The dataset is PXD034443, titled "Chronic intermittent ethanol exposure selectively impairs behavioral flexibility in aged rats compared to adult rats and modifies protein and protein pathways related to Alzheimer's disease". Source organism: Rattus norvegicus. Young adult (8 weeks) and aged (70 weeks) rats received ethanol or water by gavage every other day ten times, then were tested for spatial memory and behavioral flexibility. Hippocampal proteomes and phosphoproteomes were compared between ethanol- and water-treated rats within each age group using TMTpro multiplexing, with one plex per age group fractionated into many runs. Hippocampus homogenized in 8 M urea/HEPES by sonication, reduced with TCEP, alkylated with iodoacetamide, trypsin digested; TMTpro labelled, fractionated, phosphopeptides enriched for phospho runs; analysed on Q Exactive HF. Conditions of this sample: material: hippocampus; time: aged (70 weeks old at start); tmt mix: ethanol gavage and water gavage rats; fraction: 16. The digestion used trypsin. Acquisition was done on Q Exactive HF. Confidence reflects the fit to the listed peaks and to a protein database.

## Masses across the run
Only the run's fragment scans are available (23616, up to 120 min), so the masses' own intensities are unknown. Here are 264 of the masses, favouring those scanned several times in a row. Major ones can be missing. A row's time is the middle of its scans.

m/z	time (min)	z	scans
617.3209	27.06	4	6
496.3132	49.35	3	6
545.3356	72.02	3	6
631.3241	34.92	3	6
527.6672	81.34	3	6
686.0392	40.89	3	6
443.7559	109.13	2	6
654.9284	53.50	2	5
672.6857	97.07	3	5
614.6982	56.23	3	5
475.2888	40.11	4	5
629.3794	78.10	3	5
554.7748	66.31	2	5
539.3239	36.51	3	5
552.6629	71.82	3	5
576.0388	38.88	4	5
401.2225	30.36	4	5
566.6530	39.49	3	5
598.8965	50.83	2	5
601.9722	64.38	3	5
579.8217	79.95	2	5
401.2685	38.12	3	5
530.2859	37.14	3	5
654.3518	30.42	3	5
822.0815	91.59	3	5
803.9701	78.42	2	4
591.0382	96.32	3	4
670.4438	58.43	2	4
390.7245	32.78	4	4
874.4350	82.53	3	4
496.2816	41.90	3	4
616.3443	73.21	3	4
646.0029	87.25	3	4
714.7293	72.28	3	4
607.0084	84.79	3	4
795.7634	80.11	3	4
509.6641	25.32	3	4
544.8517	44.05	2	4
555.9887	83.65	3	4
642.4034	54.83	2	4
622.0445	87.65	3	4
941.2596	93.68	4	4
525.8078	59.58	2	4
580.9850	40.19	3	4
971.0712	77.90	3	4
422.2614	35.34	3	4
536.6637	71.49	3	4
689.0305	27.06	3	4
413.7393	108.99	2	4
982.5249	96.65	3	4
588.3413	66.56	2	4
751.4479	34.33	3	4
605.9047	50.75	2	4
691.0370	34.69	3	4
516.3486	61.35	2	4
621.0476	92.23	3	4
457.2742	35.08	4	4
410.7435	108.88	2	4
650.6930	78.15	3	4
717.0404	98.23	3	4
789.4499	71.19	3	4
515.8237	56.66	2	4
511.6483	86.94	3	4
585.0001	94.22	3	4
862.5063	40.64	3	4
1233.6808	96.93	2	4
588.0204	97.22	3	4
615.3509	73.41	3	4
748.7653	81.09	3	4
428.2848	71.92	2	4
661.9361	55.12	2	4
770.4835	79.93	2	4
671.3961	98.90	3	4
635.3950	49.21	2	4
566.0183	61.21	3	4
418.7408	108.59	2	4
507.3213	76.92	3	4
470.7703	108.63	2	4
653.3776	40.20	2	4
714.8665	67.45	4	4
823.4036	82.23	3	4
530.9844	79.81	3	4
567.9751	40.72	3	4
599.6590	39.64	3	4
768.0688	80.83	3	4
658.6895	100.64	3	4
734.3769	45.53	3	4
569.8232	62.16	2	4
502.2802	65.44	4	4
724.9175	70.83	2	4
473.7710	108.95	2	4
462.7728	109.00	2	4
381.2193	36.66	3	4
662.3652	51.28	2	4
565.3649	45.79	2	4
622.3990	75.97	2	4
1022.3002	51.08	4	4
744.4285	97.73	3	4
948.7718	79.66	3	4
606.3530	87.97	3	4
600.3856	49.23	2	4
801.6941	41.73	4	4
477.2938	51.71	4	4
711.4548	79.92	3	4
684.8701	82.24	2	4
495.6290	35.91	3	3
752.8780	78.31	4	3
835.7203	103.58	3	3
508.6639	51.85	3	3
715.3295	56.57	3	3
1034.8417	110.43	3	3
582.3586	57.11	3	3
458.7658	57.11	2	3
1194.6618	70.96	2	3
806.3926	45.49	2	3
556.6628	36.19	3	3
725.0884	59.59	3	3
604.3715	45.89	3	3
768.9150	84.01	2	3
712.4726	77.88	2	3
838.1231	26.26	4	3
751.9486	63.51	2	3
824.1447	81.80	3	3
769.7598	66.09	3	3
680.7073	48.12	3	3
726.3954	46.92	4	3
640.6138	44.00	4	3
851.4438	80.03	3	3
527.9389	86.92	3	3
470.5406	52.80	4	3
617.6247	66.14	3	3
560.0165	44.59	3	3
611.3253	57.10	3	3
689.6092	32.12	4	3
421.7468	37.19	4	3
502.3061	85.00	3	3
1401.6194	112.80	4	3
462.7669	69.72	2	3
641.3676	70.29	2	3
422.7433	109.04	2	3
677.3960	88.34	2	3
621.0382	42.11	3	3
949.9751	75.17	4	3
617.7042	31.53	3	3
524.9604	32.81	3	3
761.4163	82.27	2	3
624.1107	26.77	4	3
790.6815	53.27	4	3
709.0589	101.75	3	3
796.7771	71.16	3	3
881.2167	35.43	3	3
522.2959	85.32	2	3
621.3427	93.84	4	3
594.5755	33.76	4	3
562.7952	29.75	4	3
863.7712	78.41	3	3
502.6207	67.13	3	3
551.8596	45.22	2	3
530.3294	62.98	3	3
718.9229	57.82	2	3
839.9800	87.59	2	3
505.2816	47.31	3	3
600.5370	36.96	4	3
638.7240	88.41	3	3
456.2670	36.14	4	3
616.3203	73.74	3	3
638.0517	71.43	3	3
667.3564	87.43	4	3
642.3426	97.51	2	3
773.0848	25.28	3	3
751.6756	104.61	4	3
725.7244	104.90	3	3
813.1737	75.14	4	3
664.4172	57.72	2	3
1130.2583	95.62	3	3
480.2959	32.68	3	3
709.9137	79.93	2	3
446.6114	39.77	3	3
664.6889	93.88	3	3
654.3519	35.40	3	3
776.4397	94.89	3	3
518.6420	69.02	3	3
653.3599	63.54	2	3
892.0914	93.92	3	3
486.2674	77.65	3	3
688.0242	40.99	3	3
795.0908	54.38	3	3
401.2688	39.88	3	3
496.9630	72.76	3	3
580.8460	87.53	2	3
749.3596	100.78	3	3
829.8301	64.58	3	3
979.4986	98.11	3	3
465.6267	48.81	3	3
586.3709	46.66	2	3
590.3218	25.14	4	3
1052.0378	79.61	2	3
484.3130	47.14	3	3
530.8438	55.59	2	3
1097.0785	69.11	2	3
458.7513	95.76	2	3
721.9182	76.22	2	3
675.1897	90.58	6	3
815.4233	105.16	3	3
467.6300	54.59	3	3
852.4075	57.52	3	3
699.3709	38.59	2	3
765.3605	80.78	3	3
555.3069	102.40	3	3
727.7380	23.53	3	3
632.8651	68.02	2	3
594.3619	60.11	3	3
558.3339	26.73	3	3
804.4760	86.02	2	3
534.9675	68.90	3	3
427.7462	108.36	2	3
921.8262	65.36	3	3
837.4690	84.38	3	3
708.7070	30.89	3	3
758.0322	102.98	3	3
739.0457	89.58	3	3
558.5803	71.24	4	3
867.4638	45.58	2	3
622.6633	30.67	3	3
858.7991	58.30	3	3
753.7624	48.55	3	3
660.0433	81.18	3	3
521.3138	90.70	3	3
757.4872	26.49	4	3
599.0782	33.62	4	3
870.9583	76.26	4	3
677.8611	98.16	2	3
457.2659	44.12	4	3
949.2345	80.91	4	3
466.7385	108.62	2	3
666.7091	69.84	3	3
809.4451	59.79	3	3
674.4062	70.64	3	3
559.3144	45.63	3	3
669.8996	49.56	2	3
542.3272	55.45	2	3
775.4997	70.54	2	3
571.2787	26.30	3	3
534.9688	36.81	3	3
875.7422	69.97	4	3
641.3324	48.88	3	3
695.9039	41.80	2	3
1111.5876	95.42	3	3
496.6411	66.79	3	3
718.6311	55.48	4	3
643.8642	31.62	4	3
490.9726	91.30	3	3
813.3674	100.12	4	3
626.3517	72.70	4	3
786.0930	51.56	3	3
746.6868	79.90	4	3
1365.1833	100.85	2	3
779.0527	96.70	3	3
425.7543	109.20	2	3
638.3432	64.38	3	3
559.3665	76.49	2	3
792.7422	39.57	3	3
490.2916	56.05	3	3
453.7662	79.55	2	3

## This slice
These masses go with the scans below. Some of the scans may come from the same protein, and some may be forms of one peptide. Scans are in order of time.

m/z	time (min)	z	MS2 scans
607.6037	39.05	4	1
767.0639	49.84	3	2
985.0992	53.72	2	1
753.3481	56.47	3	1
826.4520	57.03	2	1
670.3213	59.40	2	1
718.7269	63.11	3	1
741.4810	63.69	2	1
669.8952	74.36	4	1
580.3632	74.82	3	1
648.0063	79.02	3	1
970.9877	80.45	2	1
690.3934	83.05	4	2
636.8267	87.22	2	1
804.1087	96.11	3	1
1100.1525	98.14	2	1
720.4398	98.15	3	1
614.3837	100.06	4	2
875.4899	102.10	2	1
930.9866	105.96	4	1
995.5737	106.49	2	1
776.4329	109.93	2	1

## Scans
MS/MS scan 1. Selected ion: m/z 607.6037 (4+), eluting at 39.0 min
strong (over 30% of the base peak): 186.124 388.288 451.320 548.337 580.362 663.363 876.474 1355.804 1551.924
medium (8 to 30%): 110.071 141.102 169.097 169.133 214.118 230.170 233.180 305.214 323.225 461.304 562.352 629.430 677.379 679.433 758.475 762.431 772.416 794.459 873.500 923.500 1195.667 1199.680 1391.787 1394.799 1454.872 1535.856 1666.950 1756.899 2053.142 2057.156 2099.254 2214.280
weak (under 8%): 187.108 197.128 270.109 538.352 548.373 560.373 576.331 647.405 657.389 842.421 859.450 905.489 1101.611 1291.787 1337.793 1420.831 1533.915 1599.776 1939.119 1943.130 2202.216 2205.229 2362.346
Candidate peptides: {"NVDK[+304.2071]DPVK[+304.2071]EDVEK[+304.2071]": "secure, 99%"}
Fragment annotation: 451.320 (y1), 580.362 (y2), 679.433 (y3), 794.459 (y4), 923.500 (y5), 1355.804 (y6), 1454.872 (y7), 1551.924 (y8), 1666.950 (y9), 2099.254 (y10), 2214.280 (y11), 214.118 (b2), 876.474 (b5), 562.352 (y2-H2O), 905.489 (y5-H2O), 1337.793 (y6-H2O), 1533.915 (y8-H2O), 859.450 (b5-NH3), 186.124 (a2), 169.133 (int. PV-CO), 197.128 (int. PV), 548.337 (int. DK[+304.2071]), 629.430 (int. PVK[+304.2071]), 647.405 (int. VDK[+304.2071]), 663.363 (int. DK[+304.2071]D), 677.379 (int. K[+304.2071]ED), 758.475 (int. PVK[+304.2071]E), 762.431 (int. VDK[+304.2071]D), 873.500 (int. PVK[+304.2071]ED), 305.214 (whole tag)

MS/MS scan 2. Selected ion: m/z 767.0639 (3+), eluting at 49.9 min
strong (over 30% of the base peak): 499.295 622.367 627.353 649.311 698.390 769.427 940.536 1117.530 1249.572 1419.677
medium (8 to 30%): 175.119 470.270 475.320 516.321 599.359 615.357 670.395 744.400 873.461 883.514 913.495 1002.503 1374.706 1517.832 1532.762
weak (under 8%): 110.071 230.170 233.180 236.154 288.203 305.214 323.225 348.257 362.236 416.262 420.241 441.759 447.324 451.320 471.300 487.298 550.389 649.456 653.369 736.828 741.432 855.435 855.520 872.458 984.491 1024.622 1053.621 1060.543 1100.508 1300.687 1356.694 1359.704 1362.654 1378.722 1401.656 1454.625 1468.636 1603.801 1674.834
Candidate peptides: {"[+304.2071]-GHQAALGLMDEQEQAQLR": "secure, 99%"}
Fragment annotation: 175.119 (y1), 288.203 (y2), 416.262 (y3), 487.298 (y4), 615.357 (y5), 744.400 (y6), 872.458 (y7), 362.236 (b1), 499.295 (b2), 627.353 (b3), 698.390 (b4), 769.427 (b5), 441.759 (b6++), 470.270 (b7++), 855.435 (y7-NH3), 471.300 (a2), 599.359 (a3), 670.395 (a4), 741.432 (a5), 110.071 (immonium H), 305.214 (whole tag)

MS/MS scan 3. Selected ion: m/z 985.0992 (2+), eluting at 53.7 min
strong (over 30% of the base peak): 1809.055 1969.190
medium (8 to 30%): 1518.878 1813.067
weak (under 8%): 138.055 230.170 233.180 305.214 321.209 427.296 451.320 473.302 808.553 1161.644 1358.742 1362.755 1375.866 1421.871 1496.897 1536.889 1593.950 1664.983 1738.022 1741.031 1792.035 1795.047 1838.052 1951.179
Candidate peptides: {"[+304.2071]-AK[+304.2071]PSYLIDK[+304.2071] plus a sodium ion in place of a proton (+21.982 Da), site not determined": "uncertain, 40%"}
Fragment annotation: 451.320 (y1), 1161.644 (y7), 1593.950 (y8), 808.553 (b2), 1518.878 (b8), 1969.190 (prec), 305.214 (whole tag)

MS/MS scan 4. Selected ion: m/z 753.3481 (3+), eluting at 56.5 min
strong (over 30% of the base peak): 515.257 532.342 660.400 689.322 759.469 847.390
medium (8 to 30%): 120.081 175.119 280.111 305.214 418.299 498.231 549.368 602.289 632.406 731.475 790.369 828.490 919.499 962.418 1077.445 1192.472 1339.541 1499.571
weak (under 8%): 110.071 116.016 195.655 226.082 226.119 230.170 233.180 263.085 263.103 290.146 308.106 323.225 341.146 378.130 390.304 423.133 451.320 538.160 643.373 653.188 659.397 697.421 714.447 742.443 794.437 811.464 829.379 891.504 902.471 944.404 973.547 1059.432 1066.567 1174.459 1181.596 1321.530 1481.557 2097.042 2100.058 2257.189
Candidate peptides: {"[+304.2071]-LNQVC[+57.0215]FDDDGTSSPQDR": "secure, 99%"}
Fragment annotation: 175.119 (y1), 290.146 (y2), 515.257 (y4), 602.289 (y5), 689.322 (y6), 790.369 (y7), 847.390 (y8), 962.418 (y9), 1077.445 (y10), 1192.472 (y11), 1339.541 (y12), 1499.571 (y13), 418.299 (b1), 532.342 (b2), 660.400 (b3), 759.469 (b4), 919.499 (b5), 1066.567 (b6), 1181.596 (b7), 498.231 (y4-NH3), 829.379 (y8-H2O), 944.404 (y9-H2O), 1059.432 (y10-H2O), 1174.459 (y11-H2O), 1321.530 (y12-H2O), 1481.557 (y13-H2O), 643.373 (b3-NH3), 742.443 (b4-NH3), 902.471 (b5-NH3), 390.304 (a1), 632.406 (a3), 731.475 (a4), 891.504 (a5), 226.119 (int. PQ), 263.103 (int. FD), 280.111 (int. C[+57.0215]F-CO), 308.106 (int. C[+57.0215]F), 341.146 (int. PQD), 378.130 (int. FDD), 423.133 (int. C[+57.0215]FD), 538.160 (int. C[+57.0215]FDD), 120.081 (immonium F), 305.214 (whole tag)

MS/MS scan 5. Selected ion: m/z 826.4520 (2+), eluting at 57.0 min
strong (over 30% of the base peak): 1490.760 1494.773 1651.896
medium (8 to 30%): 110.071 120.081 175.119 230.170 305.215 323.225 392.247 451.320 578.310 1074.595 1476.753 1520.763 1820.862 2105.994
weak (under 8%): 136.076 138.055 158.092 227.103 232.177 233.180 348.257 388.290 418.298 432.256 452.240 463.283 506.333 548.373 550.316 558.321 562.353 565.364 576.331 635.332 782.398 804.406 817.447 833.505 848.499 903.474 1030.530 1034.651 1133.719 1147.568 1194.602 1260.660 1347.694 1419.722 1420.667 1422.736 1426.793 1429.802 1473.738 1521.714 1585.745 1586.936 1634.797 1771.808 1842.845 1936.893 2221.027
Candidate peptides: {"[+304.2071]-SGEPEVQYVALR": "secure, 99%"}
Fragment annotation: 175.119 (y1), 848.499 (y7), 1074.595 (y9), 1260.660 (y11), 392.247 (b1), 578.310 (b3), 804.406 (b5), 903.474 (b6), 1194.602 (b8), 158.092 (y1-NH3), 550.316 (a3), 817.447 (prec-H2O++), 1651.896 (prec), 136.076 (immonium Y), 305.215 (whole tag)

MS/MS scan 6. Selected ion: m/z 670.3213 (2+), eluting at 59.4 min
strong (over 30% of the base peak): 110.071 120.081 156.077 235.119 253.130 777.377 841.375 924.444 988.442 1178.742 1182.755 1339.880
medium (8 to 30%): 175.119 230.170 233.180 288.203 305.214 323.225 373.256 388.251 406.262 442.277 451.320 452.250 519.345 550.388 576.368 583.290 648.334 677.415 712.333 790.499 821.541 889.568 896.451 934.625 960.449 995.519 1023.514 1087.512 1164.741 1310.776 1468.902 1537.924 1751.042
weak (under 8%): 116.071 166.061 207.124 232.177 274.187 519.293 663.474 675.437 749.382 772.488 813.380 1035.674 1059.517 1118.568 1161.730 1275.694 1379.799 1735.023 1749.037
Candidate peptides: {"[+304.2071]-M[+15.9949]MEEFVPH": "secure, 98%"}
Fragment annotation: 156.077 (y1), 253.130 (y2), 452.250 (b1), 583.290 (b2), 712.333 (b3), 841.375 (b4), 988.442 (b5), 1087.512 (b6), 235.119 (y2-H2O), 519.293 (b2-CH4SO), 648.334 (b3-CH4SO), 777.377 (b4-CH4SO), 924.444 (b5-CH4SO), 1023.514 (b6-CH4SO), 813.380 (a4), 960.449 (a5), 1059.517 (a6), 110.071 (immonium H), 120.081 (immonium F), 305.214 (whole tag)

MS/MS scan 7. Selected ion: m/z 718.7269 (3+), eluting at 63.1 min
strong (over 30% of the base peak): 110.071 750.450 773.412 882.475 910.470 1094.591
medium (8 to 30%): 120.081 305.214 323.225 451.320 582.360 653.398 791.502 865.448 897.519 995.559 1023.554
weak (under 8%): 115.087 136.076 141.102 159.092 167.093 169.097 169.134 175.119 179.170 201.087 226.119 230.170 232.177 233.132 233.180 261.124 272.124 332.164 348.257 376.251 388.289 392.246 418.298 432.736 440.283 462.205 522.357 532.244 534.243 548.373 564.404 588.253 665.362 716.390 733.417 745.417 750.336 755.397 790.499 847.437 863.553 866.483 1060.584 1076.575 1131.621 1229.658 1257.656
Candidate peptides: {"[+304.2071]-QVSN[-17.0265]GHIAYFPAMK[+304.2071]": "uncertain, 45%", "[+304.2071]-Q[-17.0265]VSNGHIAYFPAMK[+304.2071]": "outside chance, 25%"}
These differ only in where the modification sits.
Fragment annotation, taking the likeliest candidate: 451.320 (y1), 582.360 (y2), 653.398 (y3), 750.450 (y4), 897.519 (y5), 1060.584 (y6), 1131.621 (y7), 716.390 (b4), 773.412 (b5), 910.470 (b6), 1023.554 (b7), 1094.591 (b8), 1257.656 (b9), 733.417 (y4-NH3), 755.397 (b5-H2O), 1076.575 (b8-H2O), 745.417 (a5), 882.475 (a6), 995.559 (a7), 1229.658 (a9), 141.102 (int. PA-CO), 169.097 (int. PA), 110.071 (immonium H), 120.081 (immonium F), 136.076 (immonium Y), 305.214 (whole tag)

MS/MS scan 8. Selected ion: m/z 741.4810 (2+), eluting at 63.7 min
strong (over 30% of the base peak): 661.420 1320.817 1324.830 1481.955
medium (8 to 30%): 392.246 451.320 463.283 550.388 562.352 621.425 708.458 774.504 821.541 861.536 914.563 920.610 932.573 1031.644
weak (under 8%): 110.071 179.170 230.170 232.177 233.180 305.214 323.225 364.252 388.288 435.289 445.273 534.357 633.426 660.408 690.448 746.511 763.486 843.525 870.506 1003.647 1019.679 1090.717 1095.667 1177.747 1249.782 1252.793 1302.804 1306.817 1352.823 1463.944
Candidate peptides: {"[+304.2071]-SAVVLSAVK[+304.2071]": "secure, 99%"}
Fragment annotation: 451.320 (y1), 550.388 (y2), 621.425 (y3), 708.458 (y4), 821.541 (y5), 920.610 (y6), 1019.679 (y7), 1090.717 (y8), 392.246 (b1), 463.283 (b2), 562.352 (b3), 661.420 (b4), 774.504 (b5), 861.536 (b6), 932.573 (b7), 1031.644 (b8), 690.448 (y4-H2O), 445.273 (b2-H2O), 843.525 (b6-H2O), 914.563 (b7-H2O), 364.252 (a1), 435.289 (a2), 534.357 (a3), 633.426 (a4), 746.511 (a5), 1003.647 (a8), 1481.955 (prec), 305.214 (whole tag)

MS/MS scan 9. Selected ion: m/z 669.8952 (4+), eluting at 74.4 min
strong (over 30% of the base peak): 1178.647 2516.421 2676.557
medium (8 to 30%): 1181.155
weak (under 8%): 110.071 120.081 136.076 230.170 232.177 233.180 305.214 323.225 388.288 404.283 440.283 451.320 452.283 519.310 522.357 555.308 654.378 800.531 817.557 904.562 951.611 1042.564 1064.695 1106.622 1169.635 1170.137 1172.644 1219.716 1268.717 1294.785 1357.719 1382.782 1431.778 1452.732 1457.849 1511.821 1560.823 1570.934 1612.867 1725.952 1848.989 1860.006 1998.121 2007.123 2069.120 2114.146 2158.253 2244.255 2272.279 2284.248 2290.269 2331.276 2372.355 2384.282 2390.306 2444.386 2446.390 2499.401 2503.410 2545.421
Candidate peptides: {"[+304.2071]-VDK[+304.2071]ITEYLC[+57.0215]EPLRK[+304.2071]": "probable, 90%"}
Fragment annotation: 451.320 (y1), 817.557 (y4), 1106.622 (y6), 1219.716 (y7), 1382.782 (y8), 1511.821 (y9), 1612.867 (y10), 1725.952 (y11), 2158.253 (y12), 404.283 (b1), 519.310 (b2), 951.611 (b3), 1064.695 (b4), 1294.785 (b6), 1457.849 (b7), 1570.934 (b8), 1860.006 (b10), 800.531 (y4-NH3), 2676.557 (prec), 136.076 (immonium Y), 305.214 (whole tag)

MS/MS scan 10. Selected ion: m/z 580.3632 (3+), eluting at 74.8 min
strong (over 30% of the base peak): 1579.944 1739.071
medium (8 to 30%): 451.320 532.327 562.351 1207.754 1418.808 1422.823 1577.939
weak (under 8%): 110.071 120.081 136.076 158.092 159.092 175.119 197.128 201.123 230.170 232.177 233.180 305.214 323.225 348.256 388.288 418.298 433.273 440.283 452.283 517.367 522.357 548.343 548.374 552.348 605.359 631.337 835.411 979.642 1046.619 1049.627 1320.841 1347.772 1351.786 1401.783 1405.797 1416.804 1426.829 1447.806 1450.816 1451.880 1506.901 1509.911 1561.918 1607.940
Candidate peptides: {"[+304.2071]-LEK[+304.2071]LDIMIR": "probable, 90%"}
Fragment annotation: 175.119 (y1), 532.327 (y4), 418.298 (b1), 979.642 (b3), 1207.754 (b5), 1320.841 (b6), 1451.880 (b7), 158.092 (y1-NH3), 1739.071 (prec), 305.214 (whole tag)

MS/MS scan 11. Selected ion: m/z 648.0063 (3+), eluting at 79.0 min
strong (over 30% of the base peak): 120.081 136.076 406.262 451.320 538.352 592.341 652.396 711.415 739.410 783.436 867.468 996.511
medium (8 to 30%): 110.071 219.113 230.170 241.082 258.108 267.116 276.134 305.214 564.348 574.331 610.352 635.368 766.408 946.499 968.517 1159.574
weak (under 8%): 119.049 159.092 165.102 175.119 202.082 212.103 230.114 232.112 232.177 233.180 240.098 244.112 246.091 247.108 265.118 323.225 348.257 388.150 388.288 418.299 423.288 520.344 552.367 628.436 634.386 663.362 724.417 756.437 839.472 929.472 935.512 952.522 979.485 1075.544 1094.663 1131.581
Candidate peptides: {"[+304.2071]-TWFQEYMNSK[+304.2071]": "secure, 99%"}
Fragment annotation: 451.320 (y1), 538.352 (y2), 652.396 (y3), 783.436 (y4), 946.499 (y5), 1075.544 (y6), 406.262 (b1), 592.341 (b2), 739.410 (b3), 867.468 (b4), 996.511 (b5), 1159.574 (b6), 520.344 (y2-H2O), 634.386 (y3-H2O), 635.368 (y3-NH3), 766.408 (y4-NH3), 929.472 (y5-NH3), 574.331 (b2-H2O), 979.485 (b5-NH3), 564.348 (a2), 711.415 (a3), 839.472 (a4), 968.517 (a5), 1131.581 (a6), 202.082 (int. NS), 230.114 (int. QE-CO), 240.098 (int. QE-H2O), 246.091 (int. MN), 258.108 (int. QE), 276.134 (int. FQ), 120.081 (immonium F), 136.076 (immonium Y), 159.092 (immonium W), 305.214 (whole tag)

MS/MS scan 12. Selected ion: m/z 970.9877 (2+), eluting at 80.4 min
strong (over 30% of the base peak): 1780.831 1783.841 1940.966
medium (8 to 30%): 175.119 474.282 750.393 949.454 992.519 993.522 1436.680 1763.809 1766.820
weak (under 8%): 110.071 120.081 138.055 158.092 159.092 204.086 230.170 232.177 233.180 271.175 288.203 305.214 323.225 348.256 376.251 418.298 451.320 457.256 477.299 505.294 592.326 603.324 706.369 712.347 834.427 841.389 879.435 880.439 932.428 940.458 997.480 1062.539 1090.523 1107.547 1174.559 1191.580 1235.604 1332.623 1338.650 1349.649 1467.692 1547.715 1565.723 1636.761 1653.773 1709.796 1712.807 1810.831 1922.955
Candidate peptides: {"[+304.2071]-AESNQDLEFEWLR": "secure, 99%"}
Fragment annotation: 175.119 (y1), 288.203 (y2), 474.282 (y3), 603.324 (y4), 750.393 (y5), 879.435 (y6), 992.519 (y7), 1107.547 (y8), 1235.604 (y9), 1349.649 (y10), 1436.680 (y11), 1565.723 (y12), 376.251 (b1), 505.294 (b2), 592.326 (b3), 706.369 (b4), 834.427 (b5), 949.454 (b6), 1062.539 (b7), 1191.580 (b8), 1338.650 (b9), 1467.692 (b10), 1653.773 (b11), 158.092 (y1-NH3), 271.175 (y2-NH3), 457.256 (y3-NH3), 1090.523 (y8-NH3), 1332.623 (y10-NH3), 1547.715 (y12-H2O), 932.428 (b6-NH3), 1174.559 (b8-NH3), 348.256 (a1), 477.299 (a2), 1940.966 (prec), 120.081 (immonium F), 159.092 (immonium W), 305.214 (whole tag), 880.439 (y6 13C)

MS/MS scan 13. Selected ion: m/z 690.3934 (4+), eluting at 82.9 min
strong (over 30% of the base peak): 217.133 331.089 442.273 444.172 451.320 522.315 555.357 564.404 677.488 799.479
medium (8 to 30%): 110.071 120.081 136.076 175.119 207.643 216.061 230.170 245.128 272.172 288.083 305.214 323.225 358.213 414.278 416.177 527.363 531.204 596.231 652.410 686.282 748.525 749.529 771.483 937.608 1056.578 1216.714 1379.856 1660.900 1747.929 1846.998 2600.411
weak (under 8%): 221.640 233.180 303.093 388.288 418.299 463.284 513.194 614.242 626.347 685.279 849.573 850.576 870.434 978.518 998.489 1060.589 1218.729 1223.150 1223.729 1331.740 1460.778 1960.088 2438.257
Candidate peptides: {"[+304.2071]-HIPFLVSSIEDFK[+304.2071]DHIPR": "secure, 99%"}
Fragment annotation: 175.119 (y1), 272.172 (y2), 522.315 (y4), 1216.714 (y7), 1331.740 (y8), 1460.778 (y9), 1660.900 (y11), 1747.929 (y12), 1846.998 (y13), 1960.088 (y14), 442.273 (b1), 221.640 (b1++), 555.357 (b2), 652.410 (b3), 799.479 (b4), 414.278 (a1), 527.363 (a2), 771.483 (a4), 358.213 (int. IPF), 110.071 (immonium H), 120.081 (immonium F), 305.214 (whole tag)

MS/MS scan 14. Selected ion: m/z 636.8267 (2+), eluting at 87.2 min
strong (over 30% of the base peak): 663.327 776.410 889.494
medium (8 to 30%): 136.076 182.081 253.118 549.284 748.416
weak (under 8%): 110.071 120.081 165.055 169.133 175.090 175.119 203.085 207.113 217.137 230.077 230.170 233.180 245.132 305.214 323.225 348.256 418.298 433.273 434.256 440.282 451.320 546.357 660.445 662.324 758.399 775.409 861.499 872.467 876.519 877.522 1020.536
Candidate peptides: {"[+304.2071]-EDNLLMAY": "secure, 99%"}
Fragment annotation: 182.081 (y1), 253.118 (y2), 434.256 (b1), 549.284 (b2), 663.327 (b3), 776.410 (b4), 889.494 (b5), 1020.536 (b6), 758.399 (b4-H2O), 872.467 (b5-NH3), 748.416 (a4), 861.499 (a5), 175.090 (int. MA-CO), 203.085 (int. MA), 217.137 (int. LM-CO), 230.077 (int. DN), 245.132 (int. LM), 136.076 (immonium Y), 305.214 (whole tag)

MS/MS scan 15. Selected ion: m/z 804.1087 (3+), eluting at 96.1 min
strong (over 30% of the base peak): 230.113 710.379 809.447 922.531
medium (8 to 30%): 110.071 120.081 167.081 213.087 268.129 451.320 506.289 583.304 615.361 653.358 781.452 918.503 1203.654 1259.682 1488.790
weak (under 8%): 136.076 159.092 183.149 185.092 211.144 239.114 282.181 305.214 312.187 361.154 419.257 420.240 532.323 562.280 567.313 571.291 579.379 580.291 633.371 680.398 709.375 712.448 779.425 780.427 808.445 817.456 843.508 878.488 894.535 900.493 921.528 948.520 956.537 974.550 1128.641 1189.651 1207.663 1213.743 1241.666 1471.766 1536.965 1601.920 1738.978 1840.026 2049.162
Candidate peptides: {"[+304.2071]-NSFGVIPSTPLAIHTPLMPN": "secure, 99%"}
Fragment annotation: 230.113 (y2), 361.154 (y3), 571.291 (y5), 1203.654 (y11), 1488.790 (y14), 419.257 (b1), 506.289 (b2), 653.358 (b3), 710.379 (b4), 809.447 (b5), 922.531 (b6), 1207.663 (b9), 1601.920 (b13), 1738.978 (b14), 1840.026 (b15), 213.087 (y2-NH3), 1471.766 (y14-NH3), 1189.651 (b9-H2O), 781.452 (a5), 894.535 (a6), 167.081 (int. PS-H2O), 183.149 (int. IP-CO), 185.092 (int. PS), 211.144 (int. IP), 239.114 (int. HT), 282.181 (int. PLA), 532.323 (int. PLAIH), 567.313 (int. PSTPLA), 633.371 (int. PLAIHT), 110.071 (immonium H), 120.081 (immonium F), 305.214 (whole tag)

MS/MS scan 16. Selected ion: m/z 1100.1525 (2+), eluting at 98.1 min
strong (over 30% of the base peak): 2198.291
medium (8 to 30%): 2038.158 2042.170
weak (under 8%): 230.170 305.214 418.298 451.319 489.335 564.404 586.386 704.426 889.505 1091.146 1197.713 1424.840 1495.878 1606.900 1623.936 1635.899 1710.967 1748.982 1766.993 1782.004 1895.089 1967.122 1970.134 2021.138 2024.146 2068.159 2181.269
Candidate peptides: {"[+304.2071]-LASQANIAQVLAELK[+304.2071], carrying a sodium ion in place of a proton (+21.982 Da) at an undetermined site": "probable, 90%"}
Fragment annotation: 451.319 (y1), 564.404 (y2), 1197.713 (y8), 1424.840 (y10), 1495.878 (y11), 1623.936 (y12), 1710.967 (y13), 1782.004 (y14), 418.298 (b1), 489.335 (b2), 704.426 (b4), 889.505 (b6), 1635.899 (b13), 1748.982 (b14), 1606.900 (y12-NH3), 1091.146 (prec-H2O++), 305.214 (whole tag)

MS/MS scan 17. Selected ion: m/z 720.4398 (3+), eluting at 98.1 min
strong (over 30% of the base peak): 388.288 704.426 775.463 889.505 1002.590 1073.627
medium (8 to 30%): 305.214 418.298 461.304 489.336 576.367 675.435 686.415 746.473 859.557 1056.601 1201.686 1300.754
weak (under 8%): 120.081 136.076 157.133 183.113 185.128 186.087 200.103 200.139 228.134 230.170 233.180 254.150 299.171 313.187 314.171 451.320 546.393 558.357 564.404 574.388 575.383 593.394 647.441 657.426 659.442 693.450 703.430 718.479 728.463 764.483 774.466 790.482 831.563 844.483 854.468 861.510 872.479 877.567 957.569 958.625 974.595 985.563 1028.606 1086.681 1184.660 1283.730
Candidate peptides: no peptide assigned

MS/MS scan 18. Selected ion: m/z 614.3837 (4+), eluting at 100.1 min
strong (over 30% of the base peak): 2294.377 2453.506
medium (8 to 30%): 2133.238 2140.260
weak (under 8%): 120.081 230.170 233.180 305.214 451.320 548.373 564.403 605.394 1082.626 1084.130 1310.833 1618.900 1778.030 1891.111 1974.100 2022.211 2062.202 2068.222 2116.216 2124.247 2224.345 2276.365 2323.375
Candidate peptides: {"[+304.2071]-LK[+304.2071]EFLALASSSLLK[+304.2071] + a sodium ion in place of a proton (+21.982 Da) (site open)": "uncertain, 40%"}
Fragment annotation: 451.320 (y1), 564.403 (y2), 1778.030 (b11), 1891.111 (b12), 120.081 (immonium F), 305.214 (whole tag)

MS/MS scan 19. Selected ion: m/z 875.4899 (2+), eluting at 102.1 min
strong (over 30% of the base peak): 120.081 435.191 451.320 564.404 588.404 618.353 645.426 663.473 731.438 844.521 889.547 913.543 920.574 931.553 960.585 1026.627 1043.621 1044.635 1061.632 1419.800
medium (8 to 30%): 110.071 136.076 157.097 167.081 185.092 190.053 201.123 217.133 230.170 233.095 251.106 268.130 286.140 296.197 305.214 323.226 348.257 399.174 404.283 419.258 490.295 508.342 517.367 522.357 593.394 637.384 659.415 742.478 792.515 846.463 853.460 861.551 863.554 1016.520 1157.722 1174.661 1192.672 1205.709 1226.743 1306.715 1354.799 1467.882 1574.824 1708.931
Candidate peptides: {"[+304.2071]-NAQLLSLISAPSTM": "secure, 99%"}
Fragment annotation: 251.106 (y2), 435.191 (y4), 419.258 (b1), 490.295 (b2), 618.353 (b3), 731.438 (b4), 844.521 (b5), 931.553 (b6), 1044.635 (b7), 1157.722 (b8), 233.095 (y2-H2O), 913.543 (b6-H2O), 1026.627 (b7-H2O), 1226.743 (b9-H2O), 268.130 (int. PST-H2O), 286.140 (int. PST), 305.214 (whole tag)

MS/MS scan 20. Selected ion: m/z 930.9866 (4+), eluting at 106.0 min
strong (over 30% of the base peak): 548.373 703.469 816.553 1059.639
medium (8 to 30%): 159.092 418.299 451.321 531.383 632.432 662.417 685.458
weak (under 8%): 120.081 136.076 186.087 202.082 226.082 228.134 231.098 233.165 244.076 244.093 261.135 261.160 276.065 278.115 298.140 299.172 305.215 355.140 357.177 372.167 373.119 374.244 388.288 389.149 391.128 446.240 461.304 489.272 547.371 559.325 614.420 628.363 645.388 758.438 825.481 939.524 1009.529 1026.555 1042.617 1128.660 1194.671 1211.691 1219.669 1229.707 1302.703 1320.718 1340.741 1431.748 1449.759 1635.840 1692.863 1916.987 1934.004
Candidate peptides: {"[+304.2071]-LLTALNEC[+57.0215]TEWGQIFILDC[+57.0215]LSNYNPK[+304.2071]": "secure, 99%"}
Fragment annotation: 451.321 (y1), 548.373 (y2), 662.417 (y3), 825.481 (y4), 939.524 (y5), 1026.555 (y6), 418.299 (b1), 531.383 (b2), 632.432 (b3), 703.469 (b4), 816.553 (b5), 1059.639 (b7), 1219.669 (b8), 1320.718 (b9), 1449.759 (b10), 1635.840 (b11), 1692.863 (b12), 1934.004 (b14), 645.388 (y3-NH3), 1009.529 (y6-NH3), 614.420 (b3-H2O), 685.458 (b4-H2O), 1042.617 (b7-NH3), 1302.703 (b9-H2O), 1431.748 (b10-H2O), 1916.987 (b14-NH3), 186.087 (int. GQ), 202.082 (int. SN), 226.082 (int. NE-H2O), 228.134 (int. LN), 231.098 (int. TE), 233.165 (int. IF-CO), 244.093 (int. NE), 261.160 (int. IF), 276.065 (int. DC[+57.0215]), 278.115 (int. NY), 299.172 (int. ALN), 357.177 (int. LNE), 372.167 (int. WGQ), 373.119 (int. EC[+57.0215]T-H2O), 374.244 (int. IFI), 389.149 (int. LDC[+57.0215]), 391.128 (int. EC[+57.0215]T), 446.240 (int. GQIF), 489.272 (int. FILD), 120.081 (immonium F), 136.076 (immonium Y), 159.092 (immonium W), 305.215 (whole tag)

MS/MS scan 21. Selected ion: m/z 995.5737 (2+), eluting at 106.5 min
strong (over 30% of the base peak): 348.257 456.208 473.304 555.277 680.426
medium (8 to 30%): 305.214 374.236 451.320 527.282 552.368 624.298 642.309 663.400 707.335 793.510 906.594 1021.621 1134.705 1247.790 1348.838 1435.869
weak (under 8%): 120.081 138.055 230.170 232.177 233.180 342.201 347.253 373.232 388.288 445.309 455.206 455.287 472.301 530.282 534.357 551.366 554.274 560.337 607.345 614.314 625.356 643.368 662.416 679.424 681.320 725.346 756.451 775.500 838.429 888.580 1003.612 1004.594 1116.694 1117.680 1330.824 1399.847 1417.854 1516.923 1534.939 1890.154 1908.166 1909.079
Candidate peptides: {"[+304.2071]-C[+47.9847]VSTLLDLIQTK[+304.2071]": "probable, 90%"}
Fragment annotation: 451.320 (y1), 552.368 (y2), 680.426 (y3), 793.510 (y4), 906.594 (y5), 1021.621 (y6), 1134.705 (y7), 1247.790 (y8), 1348.838 (y9), 1435.869 (y10), 1534.939 (y11), 456.208 (b1), 555.277 (b2), 642.309 (b3), 534.357 (y2-H2O), 662.416 (y3-H2O), 663.400 (y3-NH3), 775.500 (y4-H2O), 888.580 (y5-H2O), 1003.612 (y6-H2O), 1004.594 (y6-NH3), 1116.694 (y7-H2O), 1117.680 (y7-NH3), 1330.824 (y9-H2O), 1417.854 (y10-H2O), 1516.923 (y11-H2O), 624.298 (b3-H2O), 725.346 (b4-H2O), 838.429 (b5-H2O), 527.282 (a2), 614.314 (a3), 342.201 (int. LLD), 455.287 (int. LLDL), 305.214 (whole tag)

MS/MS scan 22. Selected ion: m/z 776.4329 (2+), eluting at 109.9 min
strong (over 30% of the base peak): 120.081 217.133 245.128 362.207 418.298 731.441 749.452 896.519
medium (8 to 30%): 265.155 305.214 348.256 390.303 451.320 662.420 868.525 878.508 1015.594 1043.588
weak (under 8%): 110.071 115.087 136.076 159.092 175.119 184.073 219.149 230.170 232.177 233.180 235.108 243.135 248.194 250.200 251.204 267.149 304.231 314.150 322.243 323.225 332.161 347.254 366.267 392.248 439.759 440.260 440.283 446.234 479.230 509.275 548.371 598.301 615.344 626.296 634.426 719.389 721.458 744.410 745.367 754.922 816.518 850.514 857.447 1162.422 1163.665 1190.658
Candidate peptides: {"[+304.2071]-LPFSFFFPFV": "secure, 99%"}
Fragment annotation: 265.155 (y2), 362.207 (y3), 509.275 (y4), 418.298 (b1), 662.420 (b3), 749.452 (b4), 896.519 (b5), 1043.588 (b6), 1190.658 (b7), 731.441 (b4-H2O), 878.508 (b5-H2O), 390.303 (a1), 634.426 (a3), 721.458 (a4), 868.525 (a5), 1015.594 (a6), 217.133 (int. PF-CO), 235.108 (int. FS), 245.128 (int. PF), 314.150 (int. PFS-H2O), 332.161 (int. PFS), 479.230 (int. PFSF), 626.296 (int. PFSFF), 120.081 (immonium F), 305.214 (whole tag)

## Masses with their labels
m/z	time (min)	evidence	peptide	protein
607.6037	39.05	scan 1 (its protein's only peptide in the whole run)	NVDK[+304.2071]DPVK[+304.2071]EDVEK[+304.2071]	Smarca2 (rests on one peptide)
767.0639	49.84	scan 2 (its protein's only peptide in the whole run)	[+304.2071]-GHQAALGLMDEQEQAQLR	Scrn2 (rests on one peptide)
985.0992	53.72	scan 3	[+304.2071]-AK[+304.2071]PSYLIDK[+304.2071] plus a sodium ion in place of a proton (+21.982 Da), site not determined (only a guess)	Nckap1, if the peptide is right
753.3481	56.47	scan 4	[+304.2071]-LNQVC[+57.0215]FDDDGTSSPQDR	Nup93
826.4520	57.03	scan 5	[+304.2071]-SGEPEVQYVALR	Ap2b1
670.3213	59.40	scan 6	[+304.2071]-M[+15.9949]MEEFVPH	Nckap1
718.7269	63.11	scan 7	[+304.2071]-QVSN[-17.0265]GHIAYFPAMK[+304.2071] (only a guess)	Nckap1, if the peptide is right
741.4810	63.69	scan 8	[+304.2071]-SAVVLSAVK[+304.2071]	Ap2b1 (or a close relative)
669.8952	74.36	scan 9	[+304.2071]-VDK[+304.2071]ITEYLC[+57.0215]EPLRK[+304.2071]	Ap2b1 (or a close relative)
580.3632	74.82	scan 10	[+304.2071]-LEK[+304.2071]LDIMIR	Ap2b1 (or a close relative)
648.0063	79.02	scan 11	[+304.2071]-TWFQEYMNSK[+304.2071]	Nup93
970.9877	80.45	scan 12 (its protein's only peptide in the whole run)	[+304.2071]-AESNQDLEFEWLR	Mcam (rests on one peptide)
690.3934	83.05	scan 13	[+304.2071]-HIPFLVSSIEDFK[+304.2071]DHIPR	Nckap1
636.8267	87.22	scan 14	[+304.2071]-EDNLLMAY	Psmd1
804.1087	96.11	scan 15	[+304.2071]-NSFGVIPSTPLAIHTPLMPN	Ap2b1
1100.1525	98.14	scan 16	[+304.2071]-LASQANIAQVLAELK[+304.2071] with a sodium ion in place of a proton (+21.982 Da); the site is not settled	Ap2b1 (or a close relative)
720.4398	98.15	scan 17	unknown	-
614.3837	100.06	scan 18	[+304.2071]-LK[+304.2071]EFLALASSSLLK[+304.2071] and a sodium ion in place of a proton (+21.982 Da), position not fixed by the fragments (only a guess)	Nckap1, if the peptide is right
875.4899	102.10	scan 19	[+304.2071]-NAQLLSLISAPSTM	Nckap1
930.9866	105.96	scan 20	[+304.2071]-LLTALNEC[+57.0215]TEWGQIFILDC[+57.0215]LSNYNPK[+304.2071]	Ap2b1
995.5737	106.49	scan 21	[+304.2071]-C[+47.9847]VSTLLDLIQTK[+304.2071]	Ap2b1 (or a close relative)
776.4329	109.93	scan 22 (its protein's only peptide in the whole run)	[+304.2071]-LPFSFFFPFV	Tctn1 (rests on one peptide)

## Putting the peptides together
- Scans 4 and 11: 2 peptides of Nuclear pore complex protein Nup93 (Nup93, Q66HC5). These scans cover residues 350-359 and 418-434 of its 819 residues.
- Scans 5, 8, 9, 10, 15, 16, 20 and 21: 8 peptides of AP-2 complex subunit beta (Ap2b1, P62944). These scans cover residues 115-128, 207-232, 253-261, 293-304, 336-359, 391-402 and 760-779 of its 937 residues. 5 of the peptides could also come from a close relative.
- Scans 6, 13 and 19: 3 peptides of Nck-associated protein 1 (Nckap1, P55161). These scans cover residues 192-199, 226-239 and 931-948 of its 1128 residues. Scans 3, 7 and 18 may belong here too.